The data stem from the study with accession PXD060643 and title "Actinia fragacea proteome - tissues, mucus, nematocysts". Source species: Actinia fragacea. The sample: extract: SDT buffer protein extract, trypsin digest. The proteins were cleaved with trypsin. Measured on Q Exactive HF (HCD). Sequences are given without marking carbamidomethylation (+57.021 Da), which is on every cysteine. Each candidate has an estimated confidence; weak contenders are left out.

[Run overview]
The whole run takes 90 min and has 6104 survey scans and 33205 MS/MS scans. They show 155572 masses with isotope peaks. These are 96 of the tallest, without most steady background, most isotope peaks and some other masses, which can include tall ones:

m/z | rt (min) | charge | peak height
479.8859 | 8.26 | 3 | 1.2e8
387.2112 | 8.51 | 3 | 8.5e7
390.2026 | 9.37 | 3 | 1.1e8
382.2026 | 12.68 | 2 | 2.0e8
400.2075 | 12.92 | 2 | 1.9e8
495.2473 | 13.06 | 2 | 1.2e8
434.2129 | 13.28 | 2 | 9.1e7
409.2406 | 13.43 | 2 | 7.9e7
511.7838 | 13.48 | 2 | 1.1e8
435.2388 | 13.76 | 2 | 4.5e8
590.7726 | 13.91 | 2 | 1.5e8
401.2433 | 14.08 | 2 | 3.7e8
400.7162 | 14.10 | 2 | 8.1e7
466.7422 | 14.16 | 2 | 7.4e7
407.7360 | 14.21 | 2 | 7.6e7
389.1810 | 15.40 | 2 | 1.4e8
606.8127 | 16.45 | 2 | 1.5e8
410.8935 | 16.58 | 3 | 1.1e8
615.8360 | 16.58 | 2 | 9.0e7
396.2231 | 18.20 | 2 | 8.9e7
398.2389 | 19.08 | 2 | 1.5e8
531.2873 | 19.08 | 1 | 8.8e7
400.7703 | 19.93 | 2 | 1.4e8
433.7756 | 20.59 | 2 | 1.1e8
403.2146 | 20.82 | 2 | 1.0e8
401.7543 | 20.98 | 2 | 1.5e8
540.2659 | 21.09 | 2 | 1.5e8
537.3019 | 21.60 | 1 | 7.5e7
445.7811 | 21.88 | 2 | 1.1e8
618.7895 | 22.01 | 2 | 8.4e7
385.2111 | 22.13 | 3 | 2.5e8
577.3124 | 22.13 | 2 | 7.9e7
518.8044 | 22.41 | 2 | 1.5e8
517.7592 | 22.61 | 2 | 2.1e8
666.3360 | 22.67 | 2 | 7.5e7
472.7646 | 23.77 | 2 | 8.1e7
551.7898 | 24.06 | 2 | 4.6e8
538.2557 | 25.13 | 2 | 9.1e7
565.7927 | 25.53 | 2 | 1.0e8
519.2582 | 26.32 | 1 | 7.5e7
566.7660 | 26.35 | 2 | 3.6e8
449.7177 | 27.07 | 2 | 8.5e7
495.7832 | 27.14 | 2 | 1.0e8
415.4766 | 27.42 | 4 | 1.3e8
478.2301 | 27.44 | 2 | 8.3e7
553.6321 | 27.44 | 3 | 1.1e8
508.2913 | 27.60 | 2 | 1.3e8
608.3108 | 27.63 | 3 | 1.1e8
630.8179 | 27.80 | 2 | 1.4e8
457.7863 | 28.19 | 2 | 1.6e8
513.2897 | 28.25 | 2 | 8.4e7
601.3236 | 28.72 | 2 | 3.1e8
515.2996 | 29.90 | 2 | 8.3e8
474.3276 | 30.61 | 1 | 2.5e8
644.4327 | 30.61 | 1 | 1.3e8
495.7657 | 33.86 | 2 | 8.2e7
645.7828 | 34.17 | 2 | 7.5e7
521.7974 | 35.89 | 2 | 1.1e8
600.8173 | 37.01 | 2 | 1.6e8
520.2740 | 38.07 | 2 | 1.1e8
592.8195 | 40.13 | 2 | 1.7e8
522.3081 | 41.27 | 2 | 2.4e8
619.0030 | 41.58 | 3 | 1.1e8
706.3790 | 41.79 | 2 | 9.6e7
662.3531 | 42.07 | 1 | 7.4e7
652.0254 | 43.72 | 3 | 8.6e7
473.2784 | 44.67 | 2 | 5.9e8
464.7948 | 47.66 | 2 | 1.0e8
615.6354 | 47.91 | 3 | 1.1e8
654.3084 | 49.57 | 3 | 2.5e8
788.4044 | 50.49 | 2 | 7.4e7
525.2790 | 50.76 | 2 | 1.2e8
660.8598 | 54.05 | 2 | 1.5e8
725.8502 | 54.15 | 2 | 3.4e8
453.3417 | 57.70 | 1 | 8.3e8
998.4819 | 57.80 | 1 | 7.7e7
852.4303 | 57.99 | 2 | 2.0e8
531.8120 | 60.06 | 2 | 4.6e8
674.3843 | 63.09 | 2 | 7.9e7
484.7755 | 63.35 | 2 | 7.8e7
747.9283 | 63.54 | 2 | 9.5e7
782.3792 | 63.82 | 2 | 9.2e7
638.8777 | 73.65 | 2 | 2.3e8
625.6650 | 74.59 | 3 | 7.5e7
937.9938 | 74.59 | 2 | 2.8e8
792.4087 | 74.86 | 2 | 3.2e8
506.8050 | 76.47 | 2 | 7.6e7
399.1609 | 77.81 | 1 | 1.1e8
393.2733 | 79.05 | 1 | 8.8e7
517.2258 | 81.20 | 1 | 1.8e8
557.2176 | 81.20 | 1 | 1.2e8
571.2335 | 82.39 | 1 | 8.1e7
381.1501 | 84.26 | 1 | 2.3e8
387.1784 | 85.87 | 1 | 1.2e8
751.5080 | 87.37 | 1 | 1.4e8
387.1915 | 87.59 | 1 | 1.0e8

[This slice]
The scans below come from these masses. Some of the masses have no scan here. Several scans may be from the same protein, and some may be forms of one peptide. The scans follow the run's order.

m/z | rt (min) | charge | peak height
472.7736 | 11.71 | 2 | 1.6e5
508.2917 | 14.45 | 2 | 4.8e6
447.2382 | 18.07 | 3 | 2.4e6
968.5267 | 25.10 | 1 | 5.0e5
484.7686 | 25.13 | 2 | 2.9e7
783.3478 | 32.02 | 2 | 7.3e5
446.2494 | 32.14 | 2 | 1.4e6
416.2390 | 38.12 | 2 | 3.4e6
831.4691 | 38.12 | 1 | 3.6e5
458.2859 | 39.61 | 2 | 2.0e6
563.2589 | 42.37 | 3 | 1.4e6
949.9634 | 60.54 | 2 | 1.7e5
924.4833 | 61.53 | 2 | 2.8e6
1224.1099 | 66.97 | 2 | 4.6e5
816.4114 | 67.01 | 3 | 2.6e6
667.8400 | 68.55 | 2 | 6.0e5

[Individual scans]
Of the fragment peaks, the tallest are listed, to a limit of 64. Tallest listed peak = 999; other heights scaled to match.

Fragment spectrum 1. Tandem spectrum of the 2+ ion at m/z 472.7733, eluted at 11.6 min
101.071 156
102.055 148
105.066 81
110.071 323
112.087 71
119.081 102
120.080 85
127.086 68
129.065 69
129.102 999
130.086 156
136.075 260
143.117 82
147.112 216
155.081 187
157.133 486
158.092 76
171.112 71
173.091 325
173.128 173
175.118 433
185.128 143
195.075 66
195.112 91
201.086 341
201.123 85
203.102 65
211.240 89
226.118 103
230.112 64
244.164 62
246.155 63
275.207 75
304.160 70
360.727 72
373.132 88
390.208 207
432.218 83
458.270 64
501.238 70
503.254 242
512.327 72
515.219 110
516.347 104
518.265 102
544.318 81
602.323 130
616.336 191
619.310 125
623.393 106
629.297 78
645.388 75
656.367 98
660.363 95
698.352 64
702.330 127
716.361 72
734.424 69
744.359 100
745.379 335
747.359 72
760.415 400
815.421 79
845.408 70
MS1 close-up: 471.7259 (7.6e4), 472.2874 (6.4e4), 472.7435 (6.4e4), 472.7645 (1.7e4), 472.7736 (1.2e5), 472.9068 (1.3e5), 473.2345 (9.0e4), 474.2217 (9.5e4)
Peptide: ALDEAGIKK
Certainty: high, 99%
Other possibilities: none close
From: Betaine--homocysteine S-methyltransferase 1-like isoform X1 (LOC116297504, A0A6P8I1E8, Actinia tenebrosa)
Fragment annotation:
101.071 156 ?
102.055 148 imm E
105.066 81 ?
110.071 323 ?
112.087 71 ?
119.081 102 ?
120.080 85 ?
127.086 68 ?
129.065 69 ?
129.102 999 y1-H2O
130.086 156 y1-NH3
136.075 260 ?
143.117 82 ?
147.112 216 y1
155.081 187 ?
157.133 486 a2
158.092 76 ?
171.112 71 ?
173.091 325 ?
173.128 173 ?
175.118 433 ?
185.128 143 b2
195.075 66 ?
195.112 91 ?
201.086 341 ?
201.123 85 ?
203.102 65 ?
211.240 89 ?
226.118 103 ?
230.112 64 ?
244.164 62 ?
246.155 63 ?
275.207 75 y2
304.160 70 ?
360.727 72 ?
373.132 88 ?
390.208 207 ?
432.218 83 ?
458.270 64 ?
501.238 70 ?
503.254 242 ?
512.327 72 ?
515.219 110 ?
516.347 104 y5
518.265 102 ?
544.318 81 ?
602.323 130 ?
616.336 191 ?
619.310 125 ?
623.393 106 ?
629.297 78 ?
645.388 75 y6
656.367 98 ?
660.363 95 ?
698.352 64 ?
702.330 127 ?
716.361 72 ?
734.424 69 ?
744.359 100 ?
745.379 335 ?
747.359 72 ?
760.415 400 y7
815.421 79 ?
845.408 70 ?

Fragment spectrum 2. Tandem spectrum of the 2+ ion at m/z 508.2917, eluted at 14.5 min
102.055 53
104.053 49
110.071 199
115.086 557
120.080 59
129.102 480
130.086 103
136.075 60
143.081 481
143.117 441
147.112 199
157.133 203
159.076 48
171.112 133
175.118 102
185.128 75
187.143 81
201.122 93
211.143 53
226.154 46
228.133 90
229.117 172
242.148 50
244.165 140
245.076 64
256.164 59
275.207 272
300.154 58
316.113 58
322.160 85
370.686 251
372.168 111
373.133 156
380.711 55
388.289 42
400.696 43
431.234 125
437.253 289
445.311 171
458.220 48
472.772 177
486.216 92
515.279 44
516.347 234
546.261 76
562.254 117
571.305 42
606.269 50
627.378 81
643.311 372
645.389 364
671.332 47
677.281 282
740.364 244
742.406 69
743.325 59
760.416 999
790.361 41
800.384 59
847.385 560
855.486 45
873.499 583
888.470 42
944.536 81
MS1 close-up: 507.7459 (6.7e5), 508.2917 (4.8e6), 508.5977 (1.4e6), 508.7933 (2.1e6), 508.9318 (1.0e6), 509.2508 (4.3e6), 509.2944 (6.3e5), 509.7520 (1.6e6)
Relative to scan 1, the neutral mass is about 71.04 Da heavier. Recurring here: scan 1's y1, y2, y5, y6 and y7. Shifted by that mass: that scan's b2 to 256.164 (b3 here).
Peptide: AALDEAGIKK
Certainty: high, 99%
Other possibilities: none close
From: Betaine--homocysteine S-methyltransferase 1-like isoform X1 (LOC116297504, A0A6P8I1E8, Actinia tenebrosa)
Fragment annotation:
102.055 53 imm E
104.053 49 ?
110.071 199 ?
115.086 557 a2
120.080 59 ?
129.102 480 y1-H2O
130.086 103 y1-NH3
136.075 60 ?
143.081 481 b2
143.117 441 internal GI-CO
147.112 199 y1
157.133 203 internal AL-CO
159.076 48 ?
171.112 133 internal GI
175.118 102 ?
185.128 75 internal AL
187.143 81 ?
201.122 93 internal LD-CO
211.143 53 ?
226.154 46 ?
228.133 90 ?
229.117 172 internal LD
242.148 50 internal AGI
244.165 140 ?
245.076 64 internal DE
256.164 59 b3
275.207 272 y2
300.154 58 internal ALD
316.113 58 internal DEA
322.160 85 ?
370.686 251 ?
372.168 111 ?
373.133 156 internal DEAG
380.711 55 y7++
388.289 42 y3
400.696 43 ?
431.234 125 ?
437.253 289 y8++
445.311 171 y4
458.220 48 ?
472.772 177 y9++
486.216 92 ?
515.279 44 ?
516.347 234 y5
546.261 76 ?
562.254 117 ?
571.305 42 ?
606.269 50 ?
627.378 81 y6-H2O
643.311 372 ?
645.389 364 y6
671.332 47 ?
677.281 282 ?
740.364 244 ?
742.406 69 y7-H2O
743.325 59 ?
760.416 999 y7
790.361 41 ?
800.384 59 ?
847.385 560 ?
855.486 45 y8-H2O
873.499 583 y8
888.470 42 ?
944.536 81 y9

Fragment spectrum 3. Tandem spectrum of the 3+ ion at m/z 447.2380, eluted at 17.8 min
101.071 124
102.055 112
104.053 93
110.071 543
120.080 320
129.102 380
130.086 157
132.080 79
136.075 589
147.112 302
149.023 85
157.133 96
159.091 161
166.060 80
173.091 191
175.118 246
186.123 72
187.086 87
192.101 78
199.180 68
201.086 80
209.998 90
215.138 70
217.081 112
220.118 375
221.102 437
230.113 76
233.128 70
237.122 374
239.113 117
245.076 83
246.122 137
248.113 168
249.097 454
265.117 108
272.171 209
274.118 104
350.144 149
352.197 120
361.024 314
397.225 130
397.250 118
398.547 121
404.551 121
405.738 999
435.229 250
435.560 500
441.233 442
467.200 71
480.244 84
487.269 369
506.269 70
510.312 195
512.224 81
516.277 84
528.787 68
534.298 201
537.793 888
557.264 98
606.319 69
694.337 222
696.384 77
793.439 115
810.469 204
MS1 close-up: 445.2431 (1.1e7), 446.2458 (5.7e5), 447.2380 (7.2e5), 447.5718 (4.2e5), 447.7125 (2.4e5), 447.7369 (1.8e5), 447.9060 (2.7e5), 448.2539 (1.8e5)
Peptide: QHTYPWVRPR
Certainty: high, 99%
Other possibilities: none close
From: Betaine--homocysteine S-methyltransferase 1-like isoform X1 (LOC116297504, A0A6P8I1E8, Actinia tenebrosa)
Fragment annotation:
101.071 124 a1
102.055 112 ?
104.053 93 ?
110.071 543 imm H
120.080 320 ?
129.102 380 ?
130.086 157 ?
132.080 79 ?
136.075 589 imm Y
147.112 302 ?
149.023 85 ?
157.133 96 ?
159.091 161 imm W
166.060 80 ?
173.091 191 ?
175.118 246 y1
186.123 72 ?
187.086 87 ?
192.101 78 ?
199.180 68 ?
201.086 80 ?
209.998 90 ?
215.138 70 ?
217.081 112 ?
220.118 375 ?
221.102 437 internal HT-H2O
230.113 76 ?
233.128 70 ?
237.122 374 internal TY-CO
239.113 117 internal HT
245.076 83 ?
246.122 137 ?
248.113 168 b2-H2O
249.097 454 b2-NH3
265.117 108 internal TY
272.171 209 y2
274.118 104 ?
350.144 149 b3-NH3
352.197 120 ?
361.024 314 ?
397.225 130 y6-NH3++
397.250 118 ?
398.547 121 ?
404.551 121 y9+++
405.738 999 y6++
435.229 250 ?
435.560 500 ?
441.233 442 precursor-H2O+++
467.200 71 ?
480.244 84 ?
487.269 369 y7++
506.269 70 ?
510.312 195 y4-NH3
512.224 81 b4-H2O
516.277 84 ?
528.787 68 y8-H2O++
534.298 201 ?
537.793 888 y8++
557.264 98 ?
606.319 69 y9++
694.337 222 ?
696.384 77 y5-NH3
793.439 115 y6-NH3
810.469 204 y6

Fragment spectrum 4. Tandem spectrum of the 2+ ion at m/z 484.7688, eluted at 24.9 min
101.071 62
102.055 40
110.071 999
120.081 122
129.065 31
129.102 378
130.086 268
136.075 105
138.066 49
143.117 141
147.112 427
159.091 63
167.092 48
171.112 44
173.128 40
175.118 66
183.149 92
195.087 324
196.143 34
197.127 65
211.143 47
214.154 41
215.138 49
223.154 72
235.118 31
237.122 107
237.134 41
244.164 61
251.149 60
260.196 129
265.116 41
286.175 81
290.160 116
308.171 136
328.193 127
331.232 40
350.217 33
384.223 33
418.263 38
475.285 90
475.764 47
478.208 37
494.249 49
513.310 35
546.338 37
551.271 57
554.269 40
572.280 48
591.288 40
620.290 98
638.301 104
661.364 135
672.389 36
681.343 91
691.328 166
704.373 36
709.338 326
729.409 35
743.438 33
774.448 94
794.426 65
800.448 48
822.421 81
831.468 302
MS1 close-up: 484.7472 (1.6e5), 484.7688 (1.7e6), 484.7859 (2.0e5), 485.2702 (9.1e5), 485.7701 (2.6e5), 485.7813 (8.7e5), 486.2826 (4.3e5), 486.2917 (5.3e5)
Peptide: HGLWGSALK
Certainty: high, 99%
Other possibilities: none close
From: Betaine--homocysteine S-methyltransferase 1-like isoform X1 (LOC116297504, A0A6P8I1E8, Actinia tenebrosa)
Fragment annotation:
101.071 62 ?
102.055 40 ?
110.071 999 imm H
120.081 122 ?
129.065 31 ?
129.102 378 y1-H2O
130.086 268 y1-NH3
136.075 105 ?
138.066 49 ?
143.117 141 internal GL-CO
147.112 427 y1
159.091 63 imm W
167.092 48 a2
171.112 44 internal GL
173.128 40 ?
175.118 66 ?
183.149 92 ?
195.087 324 b2
196.143 34 ?
197.127 65 ?
211.143 47 ?
214.154 41 ?
215.138 49 ?
223.154 72 ?
235.118 31 ?
237.122 107 ?
237.134 41 ?
244.164 61 ?
251.149 60 ?
260.196 129 y2
265.116 41 ?
286.175 81 ?
290.160 116 b3-H2O
308.171 136 b3
328.193 127 ?
331.232 40 y3
350.217 33 ?
384.223 33 ?
418.263 38 y4
475.285 90 y5
475.764 47 precursor-H2O++
478.208 37 ?
494.249 49 b4
513.310 35 ?
546.338 37 ?
551.271 57 b5
554.269 40 ?
572.280 48 ?
591.288 40 ?
620.290 98 b6-H2O
638.301 104 b6
661.364 135 y6
672.389 36 ?
681.343 91 a7
691.328 166 b7-H2O
704.373 36 ?
709.338 326 b7
729.409 35 ?
743.438 33 ?
774.448 94 y7
794.426 65 a8
800.448 48 ?
822.421 81 b8
831.468 302 y8

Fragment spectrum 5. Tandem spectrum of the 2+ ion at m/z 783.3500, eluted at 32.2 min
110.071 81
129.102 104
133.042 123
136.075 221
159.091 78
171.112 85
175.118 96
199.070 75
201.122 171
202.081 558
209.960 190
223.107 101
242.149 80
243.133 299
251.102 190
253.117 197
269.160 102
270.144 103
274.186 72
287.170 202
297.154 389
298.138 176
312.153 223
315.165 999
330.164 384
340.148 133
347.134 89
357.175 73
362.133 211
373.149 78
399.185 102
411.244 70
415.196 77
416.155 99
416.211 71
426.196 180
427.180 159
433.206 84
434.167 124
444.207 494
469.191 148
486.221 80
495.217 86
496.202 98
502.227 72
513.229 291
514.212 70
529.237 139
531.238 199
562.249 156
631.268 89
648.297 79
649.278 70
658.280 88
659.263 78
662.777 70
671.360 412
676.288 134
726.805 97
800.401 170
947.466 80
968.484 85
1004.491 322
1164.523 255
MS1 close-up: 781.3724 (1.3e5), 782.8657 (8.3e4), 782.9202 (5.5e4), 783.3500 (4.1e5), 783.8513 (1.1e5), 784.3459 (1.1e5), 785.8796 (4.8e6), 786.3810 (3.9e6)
Peptide: IGACCGFEPYHVR
Certainty: high, 99%
Other possibilities: none close
From: Betaine--homocysteine S-methyltransferase 1-like isoform X1 (LOC116297504, A0A6P8I1E8, Actinia tenebrosa)
Fragment annotation:
110.071 81 imm H
129.102 104 ?
133.042 123 imm C(cam)
136.075 221 imm Y
159.091 78 ?
171.112 85 b2
175.118 96 y1
199.070 75 ?
201.122 171 ?
202.081 558 ?
209.960 190 ?
223.107 101 ?
242.149 80 b3
243.133 299 ?
251.102 190 ?
253.117 197 ?
269.160 102 ?
270.144 103 ?
274.186 72 y2
287.170 202 ?
297.154 389 ?
298.138 176 ?
312.153 223 ?
315.165 999 ?
330.164 384 ?
340.148 133 ?
347.134 89 ?
357.175 73 ?
362.133 211 ?
373.149 78 ?
399.185 102 ?
411.244 70 y3
415.196 77 ?
416.155 99 ?
416.211 71 ?
426.196 180 ?
427.180 159 ?
433.206 84 ?
434.167 124 ?
444.207 494 ?
469.191 148 ?
486.221 80 ?
495.217 86 ?
496.202 98 ?
502.227 72 ?
513.229 291 ?
514.212 70 ?
529.237 139 ?
531.238 199 ?
562.249 156 ?
631.268 89 ?
648.297 79 ?
649.278 70 ?
658.280 88 ?
659.263 78 ?
662.777 70 y10++
671.360 412 y5
676.288 134 ?
726.805 97 y12++
800.401 170 y6
947.466 80 y7
968.484 85 ?
1004.491 322 y8
1164.523 255 y9

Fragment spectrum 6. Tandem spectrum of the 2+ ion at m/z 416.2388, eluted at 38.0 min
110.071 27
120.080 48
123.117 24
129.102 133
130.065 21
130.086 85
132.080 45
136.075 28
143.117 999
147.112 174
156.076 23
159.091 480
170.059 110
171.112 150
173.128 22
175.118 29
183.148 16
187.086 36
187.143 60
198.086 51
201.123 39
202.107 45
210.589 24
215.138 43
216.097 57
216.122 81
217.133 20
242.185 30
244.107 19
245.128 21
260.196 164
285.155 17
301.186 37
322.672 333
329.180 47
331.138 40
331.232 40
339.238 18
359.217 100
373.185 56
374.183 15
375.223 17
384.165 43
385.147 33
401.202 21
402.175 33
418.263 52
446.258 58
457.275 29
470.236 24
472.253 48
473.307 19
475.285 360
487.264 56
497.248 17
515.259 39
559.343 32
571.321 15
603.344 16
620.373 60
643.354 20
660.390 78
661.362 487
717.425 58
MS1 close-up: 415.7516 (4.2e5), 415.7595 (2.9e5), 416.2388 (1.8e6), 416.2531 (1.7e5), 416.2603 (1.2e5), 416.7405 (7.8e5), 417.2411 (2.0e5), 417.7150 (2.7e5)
Against scan 4, the neutral mass is about 137.06 Da lighter. Shared peaks include that scan's y1, y2, y3, y4, y5 and y6. Shifted by that mass: that scan's b3 to 171.112 (b2 here).
Peptide: GLWGSALK
Certainty: high, 99%
Other possibilities: none close
From: Betaine--homocysteine S-methyltransferase 1-like isoform X1 (LOC116297504, A0A6P8I1E8, Actinia tenebrosa)
Fragment annotation:
110.071 27 ?
120.080 48 ?
123.117 24 ?
129.102 133 y1-H2O
130.065 21 ?
130.086 85 y1-NH3
132.080 45 ?
136.075 28 ?
143.117 999 a2
147.112 174 y1
156.076 23 ?
159.091 480 imm W
170.059 110 ?
171.112 150 b2
173.128 22 ?
175.118 29 ?
183.148 16 ?
187.086 36 ?
187.143 60 ?
198.086 51 internal GSA-H2O
201.123 39 y4-NH3++
202.107 45 ?
210.589 24 ?
215.138 43 ?
216.097 57 internal GSA
216.122 81 ?
217.133 20 ?
242.185 30 y2-H2O
244.107 19 internal WG
245.128 21 ?
260.196 164 y2
285.155 17 ?
301.186 37 ?
322.672 333 y6-NH3++
329.180 47 internal GSAL
331.138 40 internal WGS
331.232 40 y3
339.238 18 ?
359.217 100 ?
373.185 56 ?
374.183 15 ?
375.223 17 ?
384.165 43 ?
385.147 33 ?
401.202 21 ?
402.175 33 internal WGSA
418.263 52 y4
446.258 58 ?
457.275 29 y5-H2O
470.236 24 ?
472.253 48 ?
473.307 19 ?
475.285 360 y5
487.264 56 ?
497.248 17 ?
515.259 39 ?
559.343 32 ?
571.321 15 ?
603.344 16 ?
620.373 60 ?
643.354 20 y6-H2O
660.390 78 ?
661.362 487 y6
717.425 58 ?

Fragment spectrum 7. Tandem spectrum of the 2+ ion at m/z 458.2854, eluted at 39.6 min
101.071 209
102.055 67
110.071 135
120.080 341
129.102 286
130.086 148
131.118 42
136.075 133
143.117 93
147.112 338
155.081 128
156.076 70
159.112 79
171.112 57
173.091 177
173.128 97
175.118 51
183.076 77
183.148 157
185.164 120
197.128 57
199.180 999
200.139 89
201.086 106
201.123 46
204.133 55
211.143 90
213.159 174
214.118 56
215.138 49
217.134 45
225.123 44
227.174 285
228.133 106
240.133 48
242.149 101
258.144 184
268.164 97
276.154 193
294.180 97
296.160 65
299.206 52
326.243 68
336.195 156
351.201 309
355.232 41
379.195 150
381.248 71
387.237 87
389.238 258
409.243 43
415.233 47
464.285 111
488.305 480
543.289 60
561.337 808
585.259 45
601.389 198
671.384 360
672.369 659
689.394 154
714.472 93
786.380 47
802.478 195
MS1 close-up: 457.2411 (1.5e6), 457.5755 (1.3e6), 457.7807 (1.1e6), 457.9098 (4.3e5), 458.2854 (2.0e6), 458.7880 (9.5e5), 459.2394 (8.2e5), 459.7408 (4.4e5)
Peptide: IIQPIGFK
Certainty: high, 99%
Other possibilities: none close
From: Betaine--homocysteine S-methyltransferase 1-like isoform X1 (LOC116297504, A0A6P8I1E8, Actinia tenebrosa)
Fragment annotation:
101.071 209 imm Q
102.055 67 ?
110.071 135 ?
120.080 341 imm F
129.102 286 y1-H2O
130.086 148 y1-NH3
131.118 42 ?
136.075 133 ?
143.117 93 internal IG-CO
147.112 338 y1
155.081 128 ?
156.076 70 ?
159.112 79 ?
171.112 57 internal IG
173.091 177 ?
173.128 97 ?
175.118 51 ?
183.076 77 ?
183.148 157 internal PI-CO
185.164 120 ?
197.128 57 ?
199.180 999 a2
200.139 89 ?
201.086 106 ?
201.123 46 ?
204.133 55 ?
211.143 90 internal PI
213.159 174 ?
214.118 56 ?
215.138 49 ?
217.134 45 ?
225.123 44 ?
227.174 285 b2
228.133 106 ?
240.133 48 ?
242.149 101 internal IQ
258.144 184 ?
268.164 97 internal PIG
276.154 193 ?
294.180 97 y2
296.160 65 ?
299.206 52 ?
326.243 68 ?
336.195 156 ?
351.201 309 y3
355.232 41 b3
379.195 150 ?
381.248 71 ?
387.237 87 ?
389.238 258 ?
409.243 43 ?
415.233 47 internal PIGF
464.285 111 y4
488.305 480 ?
543.289 60 ?
561.337 808 y5
585.259 45 ?
601.389 198 ?
671.384 360 ?
672.369 659 y6-NH3
689.394 154 y6
714.472 93 ?
786.380 47 ?
802.478 195 y7

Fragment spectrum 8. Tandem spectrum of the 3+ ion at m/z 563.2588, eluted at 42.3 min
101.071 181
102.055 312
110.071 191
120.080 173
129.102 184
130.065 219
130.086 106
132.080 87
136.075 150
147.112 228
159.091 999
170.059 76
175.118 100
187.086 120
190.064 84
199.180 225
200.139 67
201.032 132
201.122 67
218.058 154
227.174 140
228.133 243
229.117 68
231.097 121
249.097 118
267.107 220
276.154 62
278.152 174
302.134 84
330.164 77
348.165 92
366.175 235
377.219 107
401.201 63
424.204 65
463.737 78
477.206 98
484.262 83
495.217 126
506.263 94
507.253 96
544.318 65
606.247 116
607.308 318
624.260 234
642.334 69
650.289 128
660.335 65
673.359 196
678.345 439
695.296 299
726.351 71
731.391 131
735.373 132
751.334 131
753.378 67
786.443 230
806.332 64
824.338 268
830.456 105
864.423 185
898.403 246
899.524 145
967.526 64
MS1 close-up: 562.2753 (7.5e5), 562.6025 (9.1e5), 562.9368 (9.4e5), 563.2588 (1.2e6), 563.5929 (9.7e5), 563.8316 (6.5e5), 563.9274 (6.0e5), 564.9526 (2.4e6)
Peptide: EHVEEAEWATEVMK
Certainty: high, 99%
Other possibilities: none close
From: Betaine--homocysteine S-methyltransferase 1-like isoform X1 (LOC116297504, A0A6P8I1E8, Actinia tenebrosa)
Fragment annotation:
101.071 181 ?
102.055 312 a1
110.071 191 imm H
120.080 173 ?
129.102 184 y1-H2O
130.065 219 ?
130.086 106 y1-NH3
132.080 87 ?
136.075 150 ?
147.112 228 y1
159.091 999 imm W
170.059 76 ?
175.118 100 ?
187.086 120 ?
190.064 84 ?
199.180 225 ?
200.139 67 ?
201.032 132 ?
201.122 67 internal VE-CO
218.058 154 ?
227.174 140 ?
228.133 243 ?
229.117 68 internal VE
231.097 121 internal TE
249.097 118 b2-H2O
267.107 220 b2
276.154 62 ?
278.152 174 y2
302.134 84 internal ATE
330.164 77 internal TEV
348.165 92 b3-H2O
366.175 235 b3
377.219 107 y3
401.201 63 internal ATEV
424.204 65 y7-NH3++
463.737 78 ?
477.206 98 b4-H2O
484.262 83 ?
495.217 126 b4
506.263 94 y4
507.253 96 ?
544.318 65 ?
606.247 116 b5-H2O
607.308 318 y5
624.260 234 b5
642.334 69 ?
650.289 128 ?
660.335 65 y6-H2O
673.359 196 ?
678.345 439 y6
695.296 299 b6
726.351 71 ?
731.391 131 ?
735.373 132 ?
751.334 131 ?
753.378 67 ?
786.443 230 ?
806.332 64 b7-H2O
824.338 268 b7
830.456 105 ?
864.423 185 y7
898.403 246 ?
899.524 145 ?
967.526 64 ?

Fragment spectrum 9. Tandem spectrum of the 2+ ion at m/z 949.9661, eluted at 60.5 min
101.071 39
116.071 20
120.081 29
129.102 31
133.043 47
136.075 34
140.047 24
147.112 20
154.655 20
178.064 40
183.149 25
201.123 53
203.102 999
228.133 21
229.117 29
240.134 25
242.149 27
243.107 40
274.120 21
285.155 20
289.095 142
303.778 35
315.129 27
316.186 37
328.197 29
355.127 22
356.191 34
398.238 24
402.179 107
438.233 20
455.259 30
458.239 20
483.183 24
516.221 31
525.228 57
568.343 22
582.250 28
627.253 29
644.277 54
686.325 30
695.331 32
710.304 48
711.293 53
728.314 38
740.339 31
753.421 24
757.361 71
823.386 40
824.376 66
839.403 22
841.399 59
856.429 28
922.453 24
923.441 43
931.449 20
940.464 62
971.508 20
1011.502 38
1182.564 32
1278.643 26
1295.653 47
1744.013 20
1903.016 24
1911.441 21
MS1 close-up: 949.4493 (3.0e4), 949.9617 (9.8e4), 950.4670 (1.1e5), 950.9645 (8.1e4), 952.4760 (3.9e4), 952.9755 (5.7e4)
Peptide: EVANEGGALVAGNICQIPS
Certainty: high, 99%
Other possibilities: none close
From: Betaine--homocysteine S-methyltransferase 1-like isoform X1 (LOC116297504, A0A6P8I1E8, Actinia tenebrosa)
Fragment annotation:
101.071 39 imm Q
116.071 20 ?
120.081 29 ?
129.102 31 ?
133.043 47 imm C(cam)
136.075 34 ?
140.047 24 ?
147.112 20 ?
154.655 20 ?
178.064 40 ?
183.149 25 ?
201.123 53 a2
203.102 999 y2
228.133 21 internal NI
229.117 29 b2
240.134 25 ?
242.149 27 internal QI
243.107 40 internal AGN
274.120 21 internal IC
285.155 20 internal VAN
289.095 142 internal CQ
303.778 35 ?
315.129 27 internal ANE
316.186 37 y3
328.197 29 ?
355.127 22 ?
356.191 34 internal AGNI
398.238 24 ?
402.179 107 internal ICQ
438.233 20 ?
455.259 30 ?
458.239 20 ?
483.183 24 ?
516.221 31 internal NICQ
525.228 57 b5-H2O
568.343 22 ?
582.250 28 b6-H2O
627.253 29 ?
644.277 54 ?
686.325 30 ?
695.331 32 ?
710.304 48 b8-H2O
711.293 53 b8-NH3
728.314 38 b8
740.339 31 ?
753.421 24 ?
757.361 71 ?
823.386 40 b9-H2O
824.376 66 b9-NH3
839.403 22 ?
841.399 59 b9
856.429 28 ?
922.453 24 b10-H2O
923.441 43 b10-NH3
931.449 20 ?
940.464 62 b10
971.508 20 ?
1011.502 38 b11
1182.564 32 b13
1278.643 26 b14-NH3
1295.653 47 b14
1744.013 20 ?
1903.016 24 ?
1911.441 21 ?

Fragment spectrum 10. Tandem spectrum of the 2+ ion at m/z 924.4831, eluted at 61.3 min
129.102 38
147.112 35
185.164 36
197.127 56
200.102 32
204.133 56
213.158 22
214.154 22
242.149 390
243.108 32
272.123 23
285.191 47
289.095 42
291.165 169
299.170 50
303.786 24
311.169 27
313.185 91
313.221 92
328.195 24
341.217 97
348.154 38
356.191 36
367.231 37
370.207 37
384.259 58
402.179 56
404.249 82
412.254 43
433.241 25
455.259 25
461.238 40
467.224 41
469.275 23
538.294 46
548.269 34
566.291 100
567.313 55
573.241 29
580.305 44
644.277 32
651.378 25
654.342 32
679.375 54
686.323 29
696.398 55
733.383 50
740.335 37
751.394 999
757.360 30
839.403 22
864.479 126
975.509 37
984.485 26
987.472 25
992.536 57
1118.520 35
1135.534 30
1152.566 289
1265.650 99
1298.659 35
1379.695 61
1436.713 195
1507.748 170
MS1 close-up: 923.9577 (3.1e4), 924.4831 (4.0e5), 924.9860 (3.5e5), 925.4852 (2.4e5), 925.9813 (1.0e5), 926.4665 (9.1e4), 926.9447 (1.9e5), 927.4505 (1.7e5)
Peptide: GALVAGNICQIPSYLSGK
Certainty: high, 99%
Other possibilities: none close
From: Betaine--homocysteine S-methyltransferase 1-like isoform X1 (LOC116297504, A0A6P8I1E8, Actinia tenebrosa)
Fragment annotation:
129.102 38 y1-H2O
147.112 35 y1
185.164 36 internal LV-CO
197.127 56 ?
200.102 32 ?
204.133 56 y2
213.158 22 internal LV
214.154 22 a3
242.149 390 b3
243.108 32 internal AGN
272.123 23 ?
285.191 47 ?
289.095 42 internal CQ
291.165 169 y3
299.170 50 ?
303.786 24 ?
311.169 27 ?
313.185 91 ?
313.221 92 a4
328.195 24 ?
341.217 97 b4
348.154 38 internal PSY
356.191 36 internal AGNI
367.231 37 ?
370.207 37 ?
384.259 58 a5
402.179 56 internal ICQ
404.249 82 y4
412.254 43 b5
433.241 25 ?
455.259 25 ?
461.238 40 internal IPSY
467.224 41 ?
469.275 23 b6
538.294 46 ?
548.269 34 internal PSYLS
566.291 100 b7-NH3
567.313 55 y5
573.241 29 ?
580.305 44 ?
644.277 32 ?
651.378 25 ?
654.342 32 y6
679.375 54 b8-NH3
686.323 29 ?
696.398 55 b8
733.383 50 y7-H2O
740.335 37 ?
751.394 999 y7
757.360 30 ?
839.403 22 b9-NH3
864.479 126 y8
975.509 37 y9-NH3
984.485 26 b10
987.472 25 ?
992.536 57 y9
1118.520 35 ?
1135.534 30 y10-NH3
1152.566 289 y10
1265.650 99 y11
1298.659 35 ?
1379.695 61 y12
1436.713 195 y13
1507.748 170 y14

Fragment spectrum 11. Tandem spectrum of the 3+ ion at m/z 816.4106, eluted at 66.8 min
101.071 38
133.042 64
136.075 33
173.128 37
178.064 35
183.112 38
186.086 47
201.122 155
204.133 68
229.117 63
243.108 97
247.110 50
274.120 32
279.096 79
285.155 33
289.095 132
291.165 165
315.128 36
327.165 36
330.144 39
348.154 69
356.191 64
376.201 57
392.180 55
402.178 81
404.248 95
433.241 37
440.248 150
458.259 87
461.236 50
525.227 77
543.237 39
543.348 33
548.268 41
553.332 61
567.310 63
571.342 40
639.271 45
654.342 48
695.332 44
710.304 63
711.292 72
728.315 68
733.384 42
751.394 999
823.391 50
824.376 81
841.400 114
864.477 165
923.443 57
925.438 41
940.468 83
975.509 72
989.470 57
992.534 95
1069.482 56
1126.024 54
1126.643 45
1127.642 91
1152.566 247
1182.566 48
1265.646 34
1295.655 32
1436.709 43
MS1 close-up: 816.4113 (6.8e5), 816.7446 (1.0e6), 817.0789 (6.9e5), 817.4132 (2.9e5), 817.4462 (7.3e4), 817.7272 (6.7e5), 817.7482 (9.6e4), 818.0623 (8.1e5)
Compared with scan 9, the neutral mass is about 548.29 Da heavier. Recurring here: that scan's b2, b8, b9, b10, b13 and b14. Shifted by that mass: that scan's y2 to 751.394 (y7 here), y3 to 864.477 (y8 here).
Peptide: EVANEGGALVAGNICQIPSYLSGK
Certainty: high, 99%
Other possibilities: none close
From: Betaine--homocysteine S-methyltransferase 1-like isoform X1 (LOC116297504, A0A6P8I1E8, Actinia tenebrosa)
Fragment annotation:
101.071 38 imm Q
133.042 64 imm C(cam)
136.075 33 imm Y
173.128 37 ?
178.064 35 ?
183.112 38 ?
186.086 47 internal AN
201.122 155 a2
204.133 68 y2
229.117 63 b2
243.108 97 internal AGN
247.110 50 ?
274.120 32 internal IC
279.096 79 ?
285.155 33 internal VAN
289.095 132 internal CQ
291.165 165 y3
315.128 36 internal ANE
327.165 36 ?
330.144 39 internal PSY-H2O
348.154 69 internal PSY
356.191 64 internal AGNI
376.201 57 y7++
392.180 55 ?
402.178 81 internal ICQ
404.248 95 y4
433.241 37 ?
440.248 150 ?
458.259 87 ?
461.236 50 internal IPSY
525.227 77 b5-H2O
543.237 39 b5
543.348 33 ?
548.268 41 internal PSYLS
553.332 61 ?
567.310 63 y5
571.342 40 ?
639.271 45 b7-H2O
654.342 48 y6
695.332 44 ?
710.304 63 b8-H2O
711.292 72 b8-NH3
728.315 68 b8
733.384 42 y7-H2O
751.394 999 y7
823.391 50 b9-H2O
824.376 81 b9-NH3
841.400 114 b9
864.477 165 y8
923.443 57 b10-NH3
925.438 41 ?
940.468 83 b10
975.509 72 y9-NH3
989.470 57 ?
992.534 95 y9
1069.482 56 ?
1126.024 54 ?
1126.643 45 ?
1127.642 91 ?
1152.566 247 y10
1182.566 48 b13
1265.646 34 y11
1295.655 32 b14
1436.709 43 y13

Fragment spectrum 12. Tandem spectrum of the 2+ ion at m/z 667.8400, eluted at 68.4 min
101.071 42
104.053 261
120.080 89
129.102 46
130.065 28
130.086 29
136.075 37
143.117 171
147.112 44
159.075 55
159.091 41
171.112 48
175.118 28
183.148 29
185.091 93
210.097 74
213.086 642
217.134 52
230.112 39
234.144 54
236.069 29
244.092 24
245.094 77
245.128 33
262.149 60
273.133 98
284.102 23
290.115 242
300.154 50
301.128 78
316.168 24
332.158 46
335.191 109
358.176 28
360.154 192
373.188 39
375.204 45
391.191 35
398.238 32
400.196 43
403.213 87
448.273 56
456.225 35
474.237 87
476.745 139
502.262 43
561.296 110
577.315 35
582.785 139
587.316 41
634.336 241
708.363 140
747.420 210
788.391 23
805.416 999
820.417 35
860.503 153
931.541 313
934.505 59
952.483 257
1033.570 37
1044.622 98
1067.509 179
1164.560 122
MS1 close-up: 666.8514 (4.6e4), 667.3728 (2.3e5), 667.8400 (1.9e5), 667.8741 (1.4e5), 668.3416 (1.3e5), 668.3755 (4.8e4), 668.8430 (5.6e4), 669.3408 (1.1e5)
Peptide: GLPDFPFGLESR
Certainty: high, 99%
Other possibilities: none close
From: Betaine--homocysteine S-methyltransferase 1-like isoform X1 (LOC116297504, A0A6P8I1E8, Actinia tenebrosa)
Fragment annotation:
101.071 42 ?
104.053 261 ?
120.080 89 imm F
129.102 46 ?
130.065 28 ?
130.086 29 ?
136.075 37 ?
143.117 171 a2
147.112 44 ?
159.075 55 ?
159.091 41 ?
171.112 48 b2
175.118 28 y1
183.148 29 ?
185.091 93 ?
210.097 74 ?
213.086 642 ?
217.134 52 ?
230.112 39 ?
234.144 54 ?
236.069 29 ?
244.092 24 ?
245.094 77 ?
245.128 33 ?
262.149 60 y2
273.133 98 ?
284.102 23 ?
290.115 242 ?
300.154 50 internal GLE
301.128 78 ?
316.168 24 ?
332.158 46 ?
335.191 109 ?
358.176 28 ?
360.154 192 internal PDF
373.188 39 ?
375.204 45 ?
391.191 35 y3
398.238 32 ?
400.196 43 ?
403.213 87 y7++
448.273 56 ?
456.225 35 ?
474.237 87 ?
476.745 139 y8++
502.262 43 ?
561.296 110 y5
577.315 35 ?
582.785 139 y10++
587.316 41 ?
634.336 241 ?
708.363 140 y6
747.420 210 ?
788.391 23 y7-NH3
805.416 999 y7
820.417 35 ?
860.503 153 ?
931.541 313 ?
934.505 59 ?
952.483 257 y8
1033.570 37 ?
1044.622 98 ?
1067.509 179 y9
1164.560 122 y10

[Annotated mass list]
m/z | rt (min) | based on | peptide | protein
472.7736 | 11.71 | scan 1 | ALDEAGIKK | Betaine--homocysteine S-methyltransferase 1-like isoform X1 (A0A6P8I1E8)
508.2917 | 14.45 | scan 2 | AALDEAGIKK | Betaine--homocysteine S-methyltransferase 1-like isoform X1 (A0A6P8I1E8)
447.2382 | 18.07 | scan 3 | QHTYPWVRPR | Betaine--homocysteine S-methyltransferase 1-like isoform X1 (A0A6P8I1E8)
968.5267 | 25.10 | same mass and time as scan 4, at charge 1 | HGLWGSALK | Betaine--homocysteine S-methyltransferase 1-like isoform X1 (A0A6P8I1E8)
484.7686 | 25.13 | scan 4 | HGLWGSALK | Betaine--homocysteine S-methyltransferase 1-like isoform X1 (A0A6P8I1E8)
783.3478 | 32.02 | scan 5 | IGACCGFEPYHVR | Betaine--homocysteine S-methyltransferase 1-like isoform X1 (A0A6P8I1E8)
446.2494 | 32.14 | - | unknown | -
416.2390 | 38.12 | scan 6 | GLWGSALK | Betaine--homocysteine S-methyltransferase 1-like isoform X1 (A0A6P8I1E8)
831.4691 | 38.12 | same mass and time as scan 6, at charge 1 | GLWGSALK | Betaine--homocysteine S-methyltransferase 1-like isoform X1 (A0A6P8I1E8)
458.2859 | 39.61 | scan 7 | IIQPIGFK | Betaine--homocysteine S-methyltransferase 1-like isoform X1 (A0A6P8I1E8)
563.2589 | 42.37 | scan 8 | EHVEEAEWATEVMK | Betaine--homocysteine S-methyltransferase 1-like isoform X1 (A0A6P8I1E8)
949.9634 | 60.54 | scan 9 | EVANEGGALVAGNICQIPS | Betaine--homocysteine S-methyltransferase 1-like isoform X1 (A0A6P8I1E8)
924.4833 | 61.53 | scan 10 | GALVAGNICQIPSYLSGK | Betaine--homocysteine S-methyltransferase 1-like isoform X1 (A0A6P8I1E8)
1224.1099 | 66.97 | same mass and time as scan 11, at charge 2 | EVANEGGALVAGNICQIPSYLSGK | Betaine--homocysteine S-methyltransferase 1-like isoform X1 (A0A6P8I1E8)
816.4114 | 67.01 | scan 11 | EVANEGGALVAGNICQIPSYLSGK | Betaine--homocysteine S-methyltransferase 1-like isoform X1 (A0A6P8I1E8)
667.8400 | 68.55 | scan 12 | GLPDFPFGLESR | Betaine--homocysteine S-methyltransferase 1-like isoform X1 (A0A6P8I1E8)

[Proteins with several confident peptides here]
- Scans 1, 2, 3, 4, 5, 6, 7, 8, 9, 10, 11 and 12: 12 peptides of Betaine--homocysteine S-methyltransferase 1-like isoform X1 (LOC116297504, A0A6P8I1E8, Actinia tenebrosa). These scans cover residues 102-125, 155-168, 226-235, 238-245, 260-271, 293-305 and 325-343 of its 408 residues.